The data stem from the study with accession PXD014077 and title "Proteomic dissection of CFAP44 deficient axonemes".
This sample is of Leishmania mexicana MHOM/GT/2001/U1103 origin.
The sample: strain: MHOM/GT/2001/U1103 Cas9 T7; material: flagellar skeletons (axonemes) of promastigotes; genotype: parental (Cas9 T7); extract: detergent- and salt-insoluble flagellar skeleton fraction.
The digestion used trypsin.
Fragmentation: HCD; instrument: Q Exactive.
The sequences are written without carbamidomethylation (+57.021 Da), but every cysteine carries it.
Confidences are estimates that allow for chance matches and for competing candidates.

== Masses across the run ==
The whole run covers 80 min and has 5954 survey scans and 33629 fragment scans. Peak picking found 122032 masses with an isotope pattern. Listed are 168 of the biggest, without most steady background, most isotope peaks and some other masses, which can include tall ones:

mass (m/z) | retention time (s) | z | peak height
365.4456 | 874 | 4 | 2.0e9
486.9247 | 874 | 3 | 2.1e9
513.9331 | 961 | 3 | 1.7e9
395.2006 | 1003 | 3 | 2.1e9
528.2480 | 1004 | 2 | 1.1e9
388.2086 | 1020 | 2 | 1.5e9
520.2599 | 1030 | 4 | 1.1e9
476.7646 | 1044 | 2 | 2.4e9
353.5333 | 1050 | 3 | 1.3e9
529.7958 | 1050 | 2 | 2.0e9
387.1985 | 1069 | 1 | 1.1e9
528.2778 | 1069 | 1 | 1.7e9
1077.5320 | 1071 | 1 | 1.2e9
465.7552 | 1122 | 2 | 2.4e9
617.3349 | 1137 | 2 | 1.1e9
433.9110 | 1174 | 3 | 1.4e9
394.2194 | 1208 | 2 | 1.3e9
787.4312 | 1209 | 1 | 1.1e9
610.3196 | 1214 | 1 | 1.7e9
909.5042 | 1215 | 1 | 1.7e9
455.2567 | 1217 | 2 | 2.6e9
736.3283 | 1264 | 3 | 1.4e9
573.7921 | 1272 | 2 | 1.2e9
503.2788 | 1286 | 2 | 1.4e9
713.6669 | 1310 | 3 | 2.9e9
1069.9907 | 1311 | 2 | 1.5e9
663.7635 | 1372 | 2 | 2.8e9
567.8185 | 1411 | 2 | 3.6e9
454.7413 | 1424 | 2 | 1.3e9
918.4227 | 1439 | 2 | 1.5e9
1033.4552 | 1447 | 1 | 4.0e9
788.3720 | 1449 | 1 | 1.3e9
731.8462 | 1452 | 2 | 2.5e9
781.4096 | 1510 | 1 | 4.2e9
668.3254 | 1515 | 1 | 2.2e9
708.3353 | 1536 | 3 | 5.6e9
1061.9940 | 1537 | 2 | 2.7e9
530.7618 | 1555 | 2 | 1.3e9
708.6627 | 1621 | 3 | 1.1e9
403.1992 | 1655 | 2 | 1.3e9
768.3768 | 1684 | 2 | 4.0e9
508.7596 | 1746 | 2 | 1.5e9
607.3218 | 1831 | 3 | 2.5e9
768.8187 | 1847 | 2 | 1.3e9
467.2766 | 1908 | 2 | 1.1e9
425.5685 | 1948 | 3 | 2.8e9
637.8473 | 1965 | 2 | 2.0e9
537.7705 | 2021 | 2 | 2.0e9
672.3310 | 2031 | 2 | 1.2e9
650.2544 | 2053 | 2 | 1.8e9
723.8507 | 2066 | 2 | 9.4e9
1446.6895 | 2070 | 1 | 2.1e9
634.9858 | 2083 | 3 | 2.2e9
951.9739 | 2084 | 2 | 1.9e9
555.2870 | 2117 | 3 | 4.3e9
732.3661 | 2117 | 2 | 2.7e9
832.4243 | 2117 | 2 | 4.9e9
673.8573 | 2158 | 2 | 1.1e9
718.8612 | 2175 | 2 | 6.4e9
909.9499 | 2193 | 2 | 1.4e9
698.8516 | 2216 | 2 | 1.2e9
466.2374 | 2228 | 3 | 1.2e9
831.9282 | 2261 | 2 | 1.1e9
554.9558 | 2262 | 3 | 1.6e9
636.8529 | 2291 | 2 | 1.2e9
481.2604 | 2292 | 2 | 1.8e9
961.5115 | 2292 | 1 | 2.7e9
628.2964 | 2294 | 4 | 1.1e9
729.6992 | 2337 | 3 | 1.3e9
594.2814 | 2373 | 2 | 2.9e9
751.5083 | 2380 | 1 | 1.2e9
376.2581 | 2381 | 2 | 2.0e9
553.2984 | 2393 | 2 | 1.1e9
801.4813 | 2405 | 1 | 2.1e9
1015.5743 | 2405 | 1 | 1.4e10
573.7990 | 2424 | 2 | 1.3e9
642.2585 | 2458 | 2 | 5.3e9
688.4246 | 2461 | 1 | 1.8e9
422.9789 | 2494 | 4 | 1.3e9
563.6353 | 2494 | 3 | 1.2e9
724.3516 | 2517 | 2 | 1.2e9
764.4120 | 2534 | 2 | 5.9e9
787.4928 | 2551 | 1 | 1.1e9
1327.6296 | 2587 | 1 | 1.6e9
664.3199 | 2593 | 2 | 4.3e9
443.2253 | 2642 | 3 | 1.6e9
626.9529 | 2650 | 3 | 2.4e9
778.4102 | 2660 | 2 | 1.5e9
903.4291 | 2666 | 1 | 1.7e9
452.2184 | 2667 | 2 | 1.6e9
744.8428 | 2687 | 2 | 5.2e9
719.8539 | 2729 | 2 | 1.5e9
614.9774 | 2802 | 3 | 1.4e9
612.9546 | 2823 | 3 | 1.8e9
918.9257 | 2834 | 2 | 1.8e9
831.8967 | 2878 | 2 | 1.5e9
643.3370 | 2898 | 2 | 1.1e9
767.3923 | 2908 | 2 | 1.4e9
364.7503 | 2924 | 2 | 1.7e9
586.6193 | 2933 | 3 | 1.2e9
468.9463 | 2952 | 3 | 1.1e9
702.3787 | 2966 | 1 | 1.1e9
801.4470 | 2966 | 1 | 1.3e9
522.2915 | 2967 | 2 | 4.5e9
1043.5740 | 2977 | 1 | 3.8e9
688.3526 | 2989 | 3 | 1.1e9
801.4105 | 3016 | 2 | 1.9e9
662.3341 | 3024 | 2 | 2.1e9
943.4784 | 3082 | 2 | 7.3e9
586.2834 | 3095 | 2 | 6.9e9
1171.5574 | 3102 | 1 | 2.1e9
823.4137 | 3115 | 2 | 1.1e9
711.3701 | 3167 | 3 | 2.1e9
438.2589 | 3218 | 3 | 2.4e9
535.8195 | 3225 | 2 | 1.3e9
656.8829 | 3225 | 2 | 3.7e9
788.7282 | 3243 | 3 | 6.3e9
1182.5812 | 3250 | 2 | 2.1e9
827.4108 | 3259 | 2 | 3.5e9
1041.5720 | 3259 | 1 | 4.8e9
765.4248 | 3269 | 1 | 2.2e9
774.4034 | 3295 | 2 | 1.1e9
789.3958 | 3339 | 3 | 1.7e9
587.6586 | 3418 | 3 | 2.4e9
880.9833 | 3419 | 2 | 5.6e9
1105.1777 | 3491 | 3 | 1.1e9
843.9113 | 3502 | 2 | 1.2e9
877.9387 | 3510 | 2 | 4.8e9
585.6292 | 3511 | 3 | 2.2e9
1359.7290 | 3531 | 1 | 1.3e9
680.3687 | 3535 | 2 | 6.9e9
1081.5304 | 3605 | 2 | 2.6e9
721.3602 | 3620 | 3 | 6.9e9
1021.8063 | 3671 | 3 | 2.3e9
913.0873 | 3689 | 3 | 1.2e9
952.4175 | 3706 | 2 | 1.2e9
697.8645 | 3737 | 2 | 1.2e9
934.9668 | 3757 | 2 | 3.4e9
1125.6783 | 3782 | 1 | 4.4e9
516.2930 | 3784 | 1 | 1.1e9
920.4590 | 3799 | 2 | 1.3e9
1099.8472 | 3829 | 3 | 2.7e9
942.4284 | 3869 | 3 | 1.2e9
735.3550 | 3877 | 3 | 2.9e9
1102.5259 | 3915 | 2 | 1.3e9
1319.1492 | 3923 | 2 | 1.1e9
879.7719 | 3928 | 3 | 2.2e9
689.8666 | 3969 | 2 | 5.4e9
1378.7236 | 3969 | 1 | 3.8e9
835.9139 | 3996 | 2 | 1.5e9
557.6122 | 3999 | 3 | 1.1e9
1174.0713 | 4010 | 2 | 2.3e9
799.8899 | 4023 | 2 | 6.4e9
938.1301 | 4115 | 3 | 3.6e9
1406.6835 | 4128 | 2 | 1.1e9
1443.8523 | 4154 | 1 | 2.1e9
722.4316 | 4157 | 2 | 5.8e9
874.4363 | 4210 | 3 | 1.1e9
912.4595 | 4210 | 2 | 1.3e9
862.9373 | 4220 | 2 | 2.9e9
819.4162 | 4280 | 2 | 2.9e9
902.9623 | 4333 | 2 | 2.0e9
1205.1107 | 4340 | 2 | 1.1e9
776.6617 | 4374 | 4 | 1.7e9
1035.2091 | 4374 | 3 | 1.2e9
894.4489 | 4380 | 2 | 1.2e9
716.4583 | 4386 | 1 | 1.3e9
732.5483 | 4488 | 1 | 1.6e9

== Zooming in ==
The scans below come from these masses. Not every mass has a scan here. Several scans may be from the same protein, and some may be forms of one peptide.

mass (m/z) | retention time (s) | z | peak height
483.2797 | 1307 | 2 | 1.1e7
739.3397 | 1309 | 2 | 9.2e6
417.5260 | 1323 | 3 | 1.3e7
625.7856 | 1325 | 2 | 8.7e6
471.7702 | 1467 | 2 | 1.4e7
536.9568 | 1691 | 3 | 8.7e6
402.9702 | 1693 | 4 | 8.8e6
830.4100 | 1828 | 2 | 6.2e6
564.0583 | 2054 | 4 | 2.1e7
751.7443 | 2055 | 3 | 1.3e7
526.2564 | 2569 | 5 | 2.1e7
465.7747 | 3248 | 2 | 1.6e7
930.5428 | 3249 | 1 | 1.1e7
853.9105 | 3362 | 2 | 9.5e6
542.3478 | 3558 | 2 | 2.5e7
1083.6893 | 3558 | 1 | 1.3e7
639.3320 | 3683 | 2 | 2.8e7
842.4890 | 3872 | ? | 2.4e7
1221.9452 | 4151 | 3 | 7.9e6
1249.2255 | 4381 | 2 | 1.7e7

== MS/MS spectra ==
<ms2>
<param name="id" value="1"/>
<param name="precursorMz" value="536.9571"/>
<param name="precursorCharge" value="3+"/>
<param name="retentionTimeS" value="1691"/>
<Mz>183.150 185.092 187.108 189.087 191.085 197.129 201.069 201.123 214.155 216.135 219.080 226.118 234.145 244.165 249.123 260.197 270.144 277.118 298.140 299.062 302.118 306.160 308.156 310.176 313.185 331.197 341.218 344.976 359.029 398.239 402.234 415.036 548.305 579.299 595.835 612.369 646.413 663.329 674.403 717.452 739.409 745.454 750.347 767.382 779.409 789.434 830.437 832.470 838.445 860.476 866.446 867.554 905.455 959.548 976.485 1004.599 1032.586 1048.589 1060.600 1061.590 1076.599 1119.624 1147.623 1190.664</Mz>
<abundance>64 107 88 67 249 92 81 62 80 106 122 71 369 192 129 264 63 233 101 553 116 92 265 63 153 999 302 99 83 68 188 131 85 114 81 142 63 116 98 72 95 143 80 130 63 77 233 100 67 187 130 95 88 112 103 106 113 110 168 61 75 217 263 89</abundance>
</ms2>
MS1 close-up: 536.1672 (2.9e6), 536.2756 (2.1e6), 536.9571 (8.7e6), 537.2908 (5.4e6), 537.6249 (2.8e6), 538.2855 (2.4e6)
Proposed peptide: MSTVDAHRVPLAPSK - very high
What each peak is:
234.145 → y2
331.197 → y3
402.234 → y4
612.369 → y6
1004.599 → y9
1190.664 → y11
595.835 → y11 2+
739.409 → y14 2+
219.080 → b2
216.135 → y2-H2O
313.185 → y3-H2O
201.069 → b2-H2O
302.118 → b3-H2O
191.085 → a2

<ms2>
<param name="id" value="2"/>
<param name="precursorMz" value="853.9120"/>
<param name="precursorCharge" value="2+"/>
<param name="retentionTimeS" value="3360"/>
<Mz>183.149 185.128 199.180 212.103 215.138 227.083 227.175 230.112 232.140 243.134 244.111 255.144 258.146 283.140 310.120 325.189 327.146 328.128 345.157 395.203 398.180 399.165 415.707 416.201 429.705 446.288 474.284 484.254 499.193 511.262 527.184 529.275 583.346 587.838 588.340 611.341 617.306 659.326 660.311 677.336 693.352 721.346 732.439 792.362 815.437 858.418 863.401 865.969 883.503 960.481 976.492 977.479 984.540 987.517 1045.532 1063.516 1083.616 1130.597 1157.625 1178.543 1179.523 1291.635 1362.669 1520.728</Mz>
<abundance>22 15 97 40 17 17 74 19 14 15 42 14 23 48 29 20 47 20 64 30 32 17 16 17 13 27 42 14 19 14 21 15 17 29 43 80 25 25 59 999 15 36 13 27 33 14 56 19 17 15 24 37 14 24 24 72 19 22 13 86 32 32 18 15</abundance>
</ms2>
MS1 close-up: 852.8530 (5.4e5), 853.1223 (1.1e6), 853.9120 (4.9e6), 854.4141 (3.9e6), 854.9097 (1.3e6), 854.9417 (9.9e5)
Proposed peptide: WGTALDSIADPGQYGR - very high
What each peak is:
232.140 → y2
395.203 → y3
677.336 → y6
792.362 → y7
863.401 → y8
976.492 → y9
1063.516 → y10
1178.543 → y11
1291.635 → y12
1362.669 → y13
1520.728 → y15
244.111 → b2
345.157 → b3
416.201 → b4
529.275 → b5
660.311 → y6-NH3
327.146 → b3-H2O
398.180 → b4-H2O
511.262 → b5-H2O
185.128 → int. AL
212.103 → int. GTA-H2O
230.112 → int. GTA
283.140 → int. PGQ

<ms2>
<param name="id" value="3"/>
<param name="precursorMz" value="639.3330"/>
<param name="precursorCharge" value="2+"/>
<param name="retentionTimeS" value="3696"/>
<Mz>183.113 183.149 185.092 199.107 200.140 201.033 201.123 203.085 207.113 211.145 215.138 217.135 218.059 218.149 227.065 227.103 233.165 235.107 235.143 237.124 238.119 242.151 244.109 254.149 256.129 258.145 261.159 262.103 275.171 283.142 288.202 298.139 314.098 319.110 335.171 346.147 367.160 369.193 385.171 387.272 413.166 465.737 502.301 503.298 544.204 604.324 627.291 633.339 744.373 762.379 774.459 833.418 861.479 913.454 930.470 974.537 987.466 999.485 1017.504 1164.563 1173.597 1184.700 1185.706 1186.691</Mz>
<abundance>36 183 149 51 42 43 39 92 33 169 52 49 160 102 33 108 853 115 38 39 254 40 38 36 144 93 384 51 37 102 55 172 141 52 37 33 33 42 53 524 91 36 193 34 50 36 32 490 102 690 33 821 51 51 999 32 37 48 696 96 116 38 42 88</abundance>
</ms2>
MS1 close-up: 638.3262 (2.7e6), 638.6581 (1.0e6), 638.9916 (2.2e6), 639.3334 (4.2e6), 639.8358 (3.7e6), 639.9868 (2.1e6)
Proposed peptide: LFSPAEMDVLR - very high
What each peak is:
288.202 → y2
387.272 → y3
502.301 → y4
633.339 → y5
762.379 → y6
833.418 → y7
930.470 → y8
465.737 → y8 2+
1017.504 → y9
1164.563 → y10
261.159 → b2
744.373 → y6-H2O
913.454 → y8-NH3
999.485 → y9-H2O
233.165 → a2
185.092 → int. SP
207.113 → int. FS-CO
235.107 → int. FS
238.119 → int. SPA-H2O
256.129 → int. SPA
298.139 → int. PAE
385.171 → int. SPAE
544.204 → int. PAEMD

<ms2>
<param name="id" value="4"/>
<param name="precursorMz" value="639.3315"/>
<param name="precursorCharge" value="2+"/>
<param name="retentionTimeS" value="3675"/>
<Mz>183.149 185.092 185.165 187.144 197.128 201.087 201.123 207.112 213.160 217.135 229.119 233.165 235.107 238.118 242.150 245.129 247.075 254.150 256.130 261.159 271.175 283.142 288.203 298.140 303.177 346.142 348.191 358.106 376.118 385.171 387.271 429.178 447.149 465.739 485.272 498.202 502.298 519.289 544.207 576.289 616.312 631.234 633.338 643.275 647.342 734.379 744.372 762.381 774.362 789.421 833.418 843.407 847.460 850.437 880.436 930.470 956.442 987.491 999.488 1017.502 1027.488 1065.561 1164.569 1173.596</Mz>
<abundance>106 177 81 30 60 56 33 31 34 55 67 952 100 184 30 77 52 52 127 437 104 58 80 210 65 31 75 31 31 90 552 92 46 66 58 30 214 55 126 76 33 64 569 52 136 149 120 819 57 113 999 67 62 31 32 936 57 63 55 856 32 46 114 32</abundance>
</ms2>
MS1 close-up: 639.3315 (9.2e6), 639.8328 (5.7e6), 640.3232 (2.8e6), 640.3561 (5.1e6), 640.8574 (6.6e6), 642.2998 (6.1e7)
Same precursor as scan 3 and at about the same time. Recurring here: scan 3's y4, y5, y6, y7, y8, y8 2+, y9 and y10.
Proposed peptide: LFSPAEMDVLR - very high
What each peak is:
288.203 → y2
387.271 → y3
502.298 → y4
633.338 → y5
762.381 → y6
833.418 → y7
930.470 → y8
465.739 → y8 2+
1017.502 → y9
1164.569 → y10
261.159 → b2
348.191 → b3
271.175 → y2-NH3
485.272 → y4-NH3
616.312 → y5-NH3
744.372 → y6-H2O
999.488 → y9-H2O
233.165 → a2
185.092 → int. SP
185.165 → int. VL-CO
201.087 → int. AE
207.112 → int. FS-CO
213.160 → int. VL
235.107 → int. FS
238.118 → int. SPA-H2O
247.075 → int. MD
256.130 → int. SPA
298.140 → int. PAE
346.142 → int. MDV
358.106 → int. EMD-H2O
376.118 → int. EMD
385.171 → int. SPAE
429.178 → int. PAEM
544.207 → int. PAEMD
643.275 → int. PAEMDV

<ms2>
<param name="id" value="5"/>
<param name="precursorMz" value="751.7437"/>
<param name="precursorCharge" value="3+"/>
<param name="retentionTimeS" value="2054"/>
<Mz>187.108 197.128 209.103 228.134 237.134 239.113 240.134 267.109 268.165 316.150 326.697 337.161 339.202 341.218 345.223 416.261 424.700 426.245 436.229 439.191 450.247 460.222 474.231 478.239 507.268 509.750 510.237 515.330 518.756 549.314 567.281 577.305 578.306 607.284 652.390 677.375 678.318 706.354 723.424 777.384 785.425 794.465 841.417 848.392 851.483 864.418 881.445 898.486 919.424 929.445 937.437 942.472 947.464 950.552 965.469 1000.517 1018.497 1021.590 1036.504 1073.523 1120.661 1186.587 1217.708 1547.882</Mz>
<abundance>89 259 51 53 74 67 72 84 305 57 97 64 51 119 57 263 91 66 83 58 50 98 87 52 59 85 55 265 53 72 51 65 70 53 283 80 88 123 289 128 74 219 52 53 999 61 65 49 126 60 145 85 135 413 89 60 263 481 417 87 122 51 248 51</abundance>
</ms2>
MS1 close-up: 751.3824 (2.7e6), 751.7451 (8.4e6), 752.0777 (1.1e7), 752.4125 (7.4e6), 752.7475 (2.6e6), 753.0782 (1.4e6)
Proposed peptide: VPAATHEASTAPVAVGAAHVAAVR - very high
What each peak is:
345.223 → y3
416.261 → y4
515.330 → y5
652.390 → y6
326.697 → y6 2+
723.424 → y7
794.465 → y8
851.483 → y9
426.245 → y9 2+
950.552 → y10
1021.590 → y11
1120.661 → y12
1217.708 → y13
197.128 → b2
268.165 → b3
339.202 → b4
577.305 → b6
706.354 → b7
777.384 → b8
864.418 → b9
965.469 → b10
1036.504 → b11
518.756 → b11 2+
567.281 → b12 2+
898.486 → y19-H2O 2+
947.464 → b10-H2O
474.231 → b10-H2O 2+
1018.497 → b11-H2O
509.750 → b11-H2O 2+
549.314 → a6
209.103 → int. AH
228.134 → int. AVG
237.134 → int. HV
239.113 → int. TH
240.134 → int. PAA
267.109 → int. HE
337.161 → int. GAAH
341.218 → int. VAAV
439.191 → int. ATHE
478.239 → int. PAATH
607.284 → int. PAATHE

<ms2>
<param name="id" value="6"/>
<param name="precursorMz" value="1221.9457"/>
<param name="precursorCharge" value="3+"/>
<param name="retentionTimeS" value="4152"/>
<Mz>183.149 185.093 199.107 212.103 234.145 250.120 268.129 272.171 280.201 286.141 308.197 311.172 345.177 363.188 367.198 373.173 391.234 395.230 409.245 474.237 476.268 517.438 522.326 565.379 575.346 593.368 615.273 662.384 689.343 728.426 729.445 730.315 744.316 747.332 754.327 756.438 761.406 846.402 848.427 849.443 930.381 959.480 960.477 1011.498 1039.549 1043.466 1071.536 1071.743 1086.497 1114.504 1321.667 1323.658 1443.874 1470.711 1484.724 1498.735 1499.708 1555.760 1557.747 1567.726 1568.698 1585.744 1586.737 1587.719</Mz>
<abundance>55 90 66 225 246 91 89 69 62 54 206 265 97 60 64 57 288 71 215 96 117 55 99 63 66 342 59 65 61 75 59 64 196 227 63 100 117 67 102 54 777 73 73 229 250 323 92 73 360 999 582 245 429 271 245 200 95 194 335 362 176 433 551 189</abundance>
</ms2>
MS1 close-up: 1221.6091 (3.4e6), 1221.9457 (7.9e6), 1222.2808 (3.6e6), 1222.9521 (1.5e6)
Proposed peptide: AEEREEADLAPTSVSPPLTLAYPNVYSADVLESK with an M+2 precursor - high
What each peak is:
234.145 → y2
363.188 → y3
476.268 → y4
575.346 → y5
761.406 → y7
848.427 → y8
1011.498 → y9
1321.667 → y12
1484.724 → y13
1555.760 → y14
615.273 → b5
744.316 → b6
930.381 → b8
1043.466 → b9
1114.504 → b10
1585.744 → b15
345.177 → y3-H2O
1567.726 → b15-H2O
1568.698 → b15-NH3
1557.747 → a15
185.093 → int. SP
199.107 → int. PT
212.103 → int. PN
268.129 → int. PTS-H2O
286.141 → int. PTS
308.197 → int. PPL
311.172 → int. PNV
373.173 → int. SADV
395.230 → int. SPPL
409.245 → int. PPLT
474.237 → int. YPNV
522.326 → int. PPLTL
593.368 → int. PPLTLA
1586.737 → b15 M+1

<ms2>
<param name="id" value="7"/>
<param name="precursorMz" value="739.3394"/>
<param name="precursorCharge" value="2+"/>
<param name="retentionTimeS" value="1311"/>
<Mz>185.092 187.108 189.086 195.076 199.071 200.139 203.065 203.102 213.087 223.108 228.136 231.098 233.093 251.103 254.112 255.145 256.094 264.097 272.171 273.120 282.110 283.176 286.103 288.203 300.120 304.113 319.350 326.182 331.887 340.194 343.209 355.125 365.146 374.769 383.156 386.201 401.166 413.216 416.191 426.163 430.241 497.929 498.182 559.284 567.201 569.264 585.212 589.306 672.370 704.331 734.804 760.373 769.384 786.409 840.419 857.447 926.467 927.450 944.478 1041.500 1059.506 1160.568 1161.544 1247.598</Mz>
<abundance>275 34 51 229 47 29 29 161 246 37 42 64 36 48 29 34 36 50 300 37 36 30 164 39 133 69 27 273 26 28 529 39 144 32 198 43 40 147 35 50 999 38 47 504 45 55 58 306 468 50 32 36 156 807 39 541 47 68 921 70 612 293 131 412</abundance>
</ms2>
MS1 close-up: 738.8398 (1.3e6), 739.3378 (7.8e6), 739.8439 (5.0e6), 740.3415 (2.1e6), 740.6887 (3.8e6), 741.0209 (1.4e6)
Proposed peptide: ETSTDSANLESPAR - very high
What each peak is:
343.209 → y3
430.241 → y4
559.284 → y5
672.370 → y6
786.409 → y7
857.447 → y8
944.478 → y9
1059.506 → y10
1247.598 → y12
231.098 → b2
326.182 → y3-NH3
413.216 → y4-NH3
769.384 → y7-NH3
840.419 → y8-NH3
926.467 → y9-H2O
927.450 → y9-NH3
1041.500 → y10-H2O
213.087 → b2-H2O
300.120 → b3-H2O
401.166 → b4-H2O
203.102 → a2
185.092 → int. SP
189.086 → int. TS
200.139 → int. NL-CO
203.065 → int. DS
228.136 → int. NL
273.120 → int. SAN
286.103 → int. STD-H2O
304.113 → int. STD
386.201 → int. SANL

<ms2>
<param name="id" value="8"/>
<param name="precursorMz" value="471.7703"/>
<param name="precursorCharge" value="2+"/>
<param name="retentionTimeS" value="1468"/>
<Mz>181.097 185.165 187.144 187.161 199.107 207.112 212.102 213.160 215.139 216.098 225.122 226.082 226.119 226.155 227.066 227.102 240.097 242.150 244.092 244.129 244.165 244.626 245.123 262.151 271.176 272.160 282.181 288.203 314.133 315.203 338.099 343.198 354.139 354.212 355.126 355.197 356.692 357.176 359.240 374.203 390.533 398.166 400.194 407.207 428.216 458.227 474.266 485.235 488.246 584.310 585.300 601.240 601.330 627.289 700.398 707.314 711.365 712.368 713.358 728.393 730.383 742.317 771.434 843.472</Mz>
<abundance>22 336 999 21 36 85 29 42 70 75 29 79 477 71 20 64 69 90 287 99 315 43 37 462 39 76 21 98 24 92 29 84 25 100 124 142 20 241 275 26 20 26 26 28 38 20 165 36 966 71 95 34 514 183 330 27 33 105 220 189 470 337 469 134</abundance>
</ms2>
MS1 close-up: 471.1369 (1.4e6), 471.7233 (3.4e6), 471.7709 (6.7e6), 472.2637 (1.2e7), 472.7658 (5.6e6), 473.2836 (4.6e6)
Proposed peptide: VLQQDALR - very high
What each peak is:
288.203 → y2
359.240 → y3
474.266 → y4
730.383 → y6
843.472 → y7
213.160 → b2
271.176 → y2-NH3
585.300 → y5-NH3
712.368 → y6-H2O
713.358 → y6-NH3
356.692 → y6-H2O 2+
185.165 → a2
428.216 → int. QDAL
485.235 → int. LQQD

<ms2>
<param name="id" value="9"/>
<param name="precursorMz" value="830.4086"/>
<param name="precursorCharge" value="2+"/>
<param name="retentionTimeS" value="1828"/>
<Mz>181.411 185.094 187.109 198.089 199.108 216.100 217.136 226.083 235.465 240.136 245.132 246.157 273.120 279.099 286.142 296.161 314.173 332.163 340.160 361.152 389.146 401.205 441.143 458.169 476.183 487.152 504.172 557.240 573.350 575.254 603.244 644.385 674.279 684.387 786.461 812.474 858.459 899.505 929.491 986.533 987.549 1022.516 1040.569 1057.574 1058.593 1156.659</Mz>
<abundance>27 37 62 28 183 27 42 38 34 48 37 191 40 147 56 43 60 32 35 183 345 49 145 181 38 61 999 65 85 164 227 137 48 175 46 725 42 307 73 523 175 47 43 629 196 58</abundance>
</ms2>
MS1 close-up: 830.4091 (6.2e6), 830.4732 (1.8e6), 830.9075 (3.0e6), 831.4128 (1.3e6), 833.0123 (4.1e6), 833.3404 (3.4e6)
Proposed peptide: (pyro)-QNYDVASSPAAAAQRK - very high
What each peak is:
573.350 → y5
644.385 → y6
812.474 → y8
899.505 → y9
986.533 → y10
1057.574 → y11
1156.659 → y12
226.083 → b2
389.146 → b3
504.172 → b4
603.244 → b5
674.279 → b6
487.152 → b4-NH3
198.089 → a2
361.152 → a3
185.094 → int. SP
240.136 → int. PAA
279.099 → int. YD
286.142 → int. DVA

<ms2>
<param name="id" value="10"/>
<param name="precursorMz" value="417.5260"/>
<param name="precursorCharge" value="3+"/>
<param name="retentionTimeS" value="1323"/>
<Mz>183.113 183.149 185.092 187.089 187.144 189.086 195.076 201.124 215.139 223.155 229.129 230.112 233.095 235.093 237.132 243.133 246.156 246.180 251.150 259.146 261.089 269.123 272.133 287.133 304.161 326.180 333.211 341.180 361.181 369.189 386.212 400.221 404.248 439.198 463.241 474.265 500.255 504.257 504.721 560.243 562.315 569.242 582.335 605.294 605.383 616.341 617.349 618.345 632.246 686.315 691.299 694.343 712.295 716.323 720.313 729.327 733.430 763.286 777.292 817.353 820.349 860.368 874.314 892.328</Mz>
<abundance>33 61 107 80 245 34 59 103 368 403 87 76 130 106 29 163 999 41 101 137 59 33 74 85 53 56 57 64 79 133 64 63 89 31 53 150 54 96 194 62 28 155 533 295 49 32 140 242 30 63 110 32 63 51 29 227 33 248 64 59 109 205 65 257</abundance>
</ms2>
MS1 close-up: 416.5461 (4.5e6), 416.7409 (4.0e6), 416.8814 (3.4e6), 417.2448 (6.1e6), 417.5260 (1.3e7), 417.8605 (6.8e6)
Proposed peptide: IEMMNDRDAR - very high
What each peak is:
246.156 → y2
361.181 → y3
259.146 → y4 2+
439.198 → y7 2+
504.721 → y8 2+
569.242 → y9 2+
243.133 → b2
229.129 → y2-NH3
500.255 → y4-NH3
729.327 → y6-NH3
860.368 → y7-NH3
215.139 → a2

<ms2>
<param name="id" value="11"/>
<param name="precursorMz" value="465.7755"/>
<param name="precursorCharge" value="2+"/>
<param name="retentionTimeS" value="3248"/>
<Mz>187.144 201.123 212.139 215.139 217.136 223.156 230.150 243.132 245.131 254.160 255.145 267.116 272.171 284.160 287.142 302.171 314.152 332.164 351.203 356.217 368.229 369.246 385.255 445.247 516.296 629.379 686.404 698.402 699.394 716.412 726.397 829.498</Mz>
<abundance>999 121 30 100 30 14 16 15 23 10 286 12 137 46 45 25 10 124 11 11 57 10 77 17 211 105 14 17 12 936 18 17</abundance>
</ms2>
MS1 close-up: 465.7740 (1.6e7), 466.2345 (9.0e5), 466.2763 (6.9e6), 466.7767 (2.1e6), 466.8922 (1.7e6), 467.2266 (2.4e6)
Proposed peptide: TISLMLPR - very high
What each peak is:
272.171 → y2
385.255 → y3
516.296 → y4
629.379 → y5
716.412 → y6
829.498 → y7
215.139 → b2
302.171 → b3
254.160 → y2-H2O
255.145 → y2-NH3
368.229 → y3-NH3
698.402 → y6-H2O
284.160 → b3-H2O
187.144 → a2
201.123 → int. IS
217.136 → int. LM-CO
245.131 → int. LM
314.152 → int. SLM-H2O
332.164 → int. SLM
445.247 → int. ISLM

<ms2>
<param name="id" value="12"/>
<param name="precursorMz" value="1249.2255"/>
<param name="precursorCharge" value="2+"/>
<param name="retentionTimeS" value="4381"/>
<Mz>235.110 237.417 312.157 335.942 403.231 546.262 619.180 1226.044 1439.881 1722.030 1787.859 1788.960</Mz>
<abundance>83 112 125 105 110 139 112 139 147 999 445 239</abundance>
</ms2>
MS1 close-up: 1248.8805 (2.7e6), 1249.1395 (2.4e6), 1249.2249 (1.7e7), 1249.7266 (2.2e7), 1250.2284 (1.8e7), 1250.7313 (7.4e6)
Proposed peptide: YALDTIVPVSPVILAALFSPAALR - low
What each peak is:
1722.030 → y17
235.110 → b2
546.262 → b5-H2O
403.231 → int. AALF

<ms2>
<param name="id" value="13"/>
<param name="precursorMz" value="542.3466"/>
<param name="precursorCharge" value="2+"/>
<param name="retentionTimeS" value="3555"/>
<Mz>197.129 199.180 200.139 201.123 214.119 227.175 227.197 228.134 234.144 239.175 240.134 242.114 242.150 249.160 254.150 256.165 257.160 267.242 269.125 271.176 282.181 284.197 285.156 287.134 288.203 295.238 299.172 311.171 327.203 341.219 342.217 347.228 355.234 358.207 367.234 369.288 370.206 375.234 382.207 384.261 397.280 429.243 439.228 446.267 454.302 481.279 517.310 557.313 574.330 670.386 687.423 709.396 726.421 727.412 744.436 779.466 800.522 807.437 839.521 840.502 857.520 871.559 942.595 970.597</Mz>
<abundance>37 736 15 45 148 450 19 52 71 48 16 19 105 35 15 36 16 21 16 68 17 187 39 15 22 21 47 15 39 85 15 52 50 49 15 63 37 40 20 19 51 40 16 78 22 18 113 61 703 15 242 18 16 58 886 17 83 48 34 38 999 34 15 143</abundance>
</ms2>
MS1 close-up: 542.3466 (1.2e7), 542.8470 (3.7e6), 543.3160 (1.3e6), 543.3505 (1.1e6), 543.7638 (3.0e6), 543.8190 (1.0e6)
Proposed peptide: ILLGLGAASLR - very high
What each peak is:
288.203 → y2
375.234 → y3
446.267 → y4
517.310 → y5
574.330 → y6
744.436 → y8
857.520 → y9
970.597 → y10
227.175 → b2
397.280 → b4
271.176 → y2-NH3
358.207 → y3-NH3
429.243 → y4-NH3
670.386 → y7-NH3
726.421 → y8-H2O
727.412 → y8-NH3
199.180 → a2
369.288 → a4
201.123 → int. SL
228.134 → int. GLG
242.150 → int. LGA
284.197 → int. LLG
287.134 → int. GAAS
299.172 → int. GLGA
341.219 → int. LGLG

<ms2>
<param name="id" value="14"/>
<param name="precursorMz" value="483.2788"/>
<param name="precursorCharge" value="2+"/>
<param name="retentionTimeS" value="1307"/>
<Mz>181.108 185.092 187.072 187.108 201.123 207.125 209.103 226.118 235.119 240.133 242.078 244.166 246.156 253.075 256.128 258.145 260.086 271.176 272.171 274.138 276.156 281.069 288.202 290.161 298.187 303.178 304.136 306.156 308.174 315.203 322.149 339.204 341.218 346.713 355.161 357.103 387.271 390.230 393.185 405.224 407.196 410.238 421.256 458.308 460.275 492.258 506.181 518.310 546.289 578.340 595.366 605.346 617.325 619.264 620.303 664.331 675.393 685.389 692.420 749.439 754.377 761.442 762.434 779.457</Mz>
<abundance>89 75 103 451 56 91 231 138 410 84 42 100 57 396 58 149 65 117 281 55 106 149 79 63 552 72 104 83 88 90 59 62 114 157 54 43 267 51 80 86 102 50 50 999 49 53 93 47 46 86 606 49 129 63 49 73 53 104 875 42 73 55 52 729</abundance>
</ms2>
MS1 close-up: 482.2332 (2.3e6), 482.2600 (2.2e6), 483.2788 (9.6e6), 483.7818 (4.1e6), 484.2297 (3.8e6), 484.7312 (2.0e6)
Proposed peptide: SVSPHAVLR - very high
What each peak is:
288.202 → y2
387.271 → y3
458.308 → y4
595.366 → y5
298.187 → y5 2+
692.420 → y6
346.713 → y6 2+
779.457 → y7
390.230 → y7 2+
187.108 → b2
274.138 → b3
271.176 → y2-NH3
578.340 → y5-NH3
675.393 → y6-NH3
761.442 → y7-H2O
256.128 → b3-H2O
181.108 → int. HA-CO
185.092 → int. SP
207.125 → int. PH-CO
209.103 → int. HA
235.119 → int. PH
306.156 → int. PHA
308.174 → int. HAV
322.149 → int. SPH
393.185 → int. SPHA
405.224 → int. PHAV
421.256 → int. HAVL
518.310 → int. PHAVL

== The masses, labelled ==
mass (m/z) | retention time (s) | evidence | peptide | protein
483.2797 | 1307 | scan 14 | SVSPHAVLR | Uncharacterized protein (E9B3V1)
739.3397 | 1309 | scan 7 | ETSTDSANLESPAR | Uncharacterized protein (E9B3V1)
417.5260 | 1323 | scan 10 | IEMMNDRDAR | Uncharacterized protein (E9B3V1)
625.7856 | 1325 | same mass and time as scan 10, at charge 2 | IEMMNDRDAR | Uncharacterized protein (E9B3V1)
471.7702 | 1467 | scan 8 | VLQQDALR | Uncharacterized protein (E9B3V1)
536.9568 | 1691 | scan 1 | MSTVDAHRVPLAPSK | Uncharacterized protein (E9B3V1)
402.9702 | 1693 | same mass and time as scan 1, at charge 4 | MSTVDAHRVPLAPSK | Uncharacterized protein (E9B3V1)
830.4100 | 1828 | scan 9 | (pyro)-QNYDVASSPAAAAQRK | Uncharacterized protein (E9B3V1)
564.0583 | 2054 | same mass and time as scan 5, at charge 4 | VPAATHEASTAPVAVGAAHVAAVR | Uncharacterized protein (E9B3V1)
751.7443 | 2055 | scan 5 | VPAATHEASTAPVAVGAAHVAAVR | Uncharacterized protein (E9B3V1)
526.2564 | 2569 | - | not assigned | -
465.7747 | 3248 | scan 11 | TISLMLPR | Uncharacterized protein (E9B3V1)
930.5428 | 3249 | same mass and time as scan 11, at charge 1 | TISLMLPR | Uncharacterized protein (E9B3V1)
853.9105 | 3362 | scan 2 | WGTALDSIADPGQYGR | Uncharacterized protein (E9B3V1)
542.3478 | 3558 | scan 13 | ILLGLGAASLR | Uncharacterized protein (E9B3V1)
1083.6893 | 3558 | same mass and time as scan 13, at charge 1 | ILLGLGAASLR | Uncharacterized protein (E9B3V1)
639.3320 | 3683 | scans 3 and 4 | LFSPAEMDVLR | Uncharacterized protein (E9B3V1)
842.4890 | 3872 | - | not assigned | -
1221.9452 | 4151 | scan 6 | AEEREEADLAPTSVSPPLTLAYPNVYSADVLESK with an M+2 precursor | Uncharacterized protein (E9B3V1)
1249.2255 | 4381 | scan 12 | YALDTIVPVSPVILAALFSPAALR (uncertain) | Uncharacterized protein (E9B3V1), if the peptide is right

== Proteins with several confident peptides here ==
- Scans 1, 2, 3, 4, 5, 6, 7, 8, 9, 10, 11, 13 and 14: 12 peptides of Uncharacterized protein (LMXM_32_1170, E9B3V1). These scans cover residues 77-84, 338-351, 566-574, 602-609, 683-698, 799-808, 841-855, 893-916, 1165-1180, 1195-1228, 1323-1333 and 1350-1360 of its 1390 residues. Scan 12 may belong here too.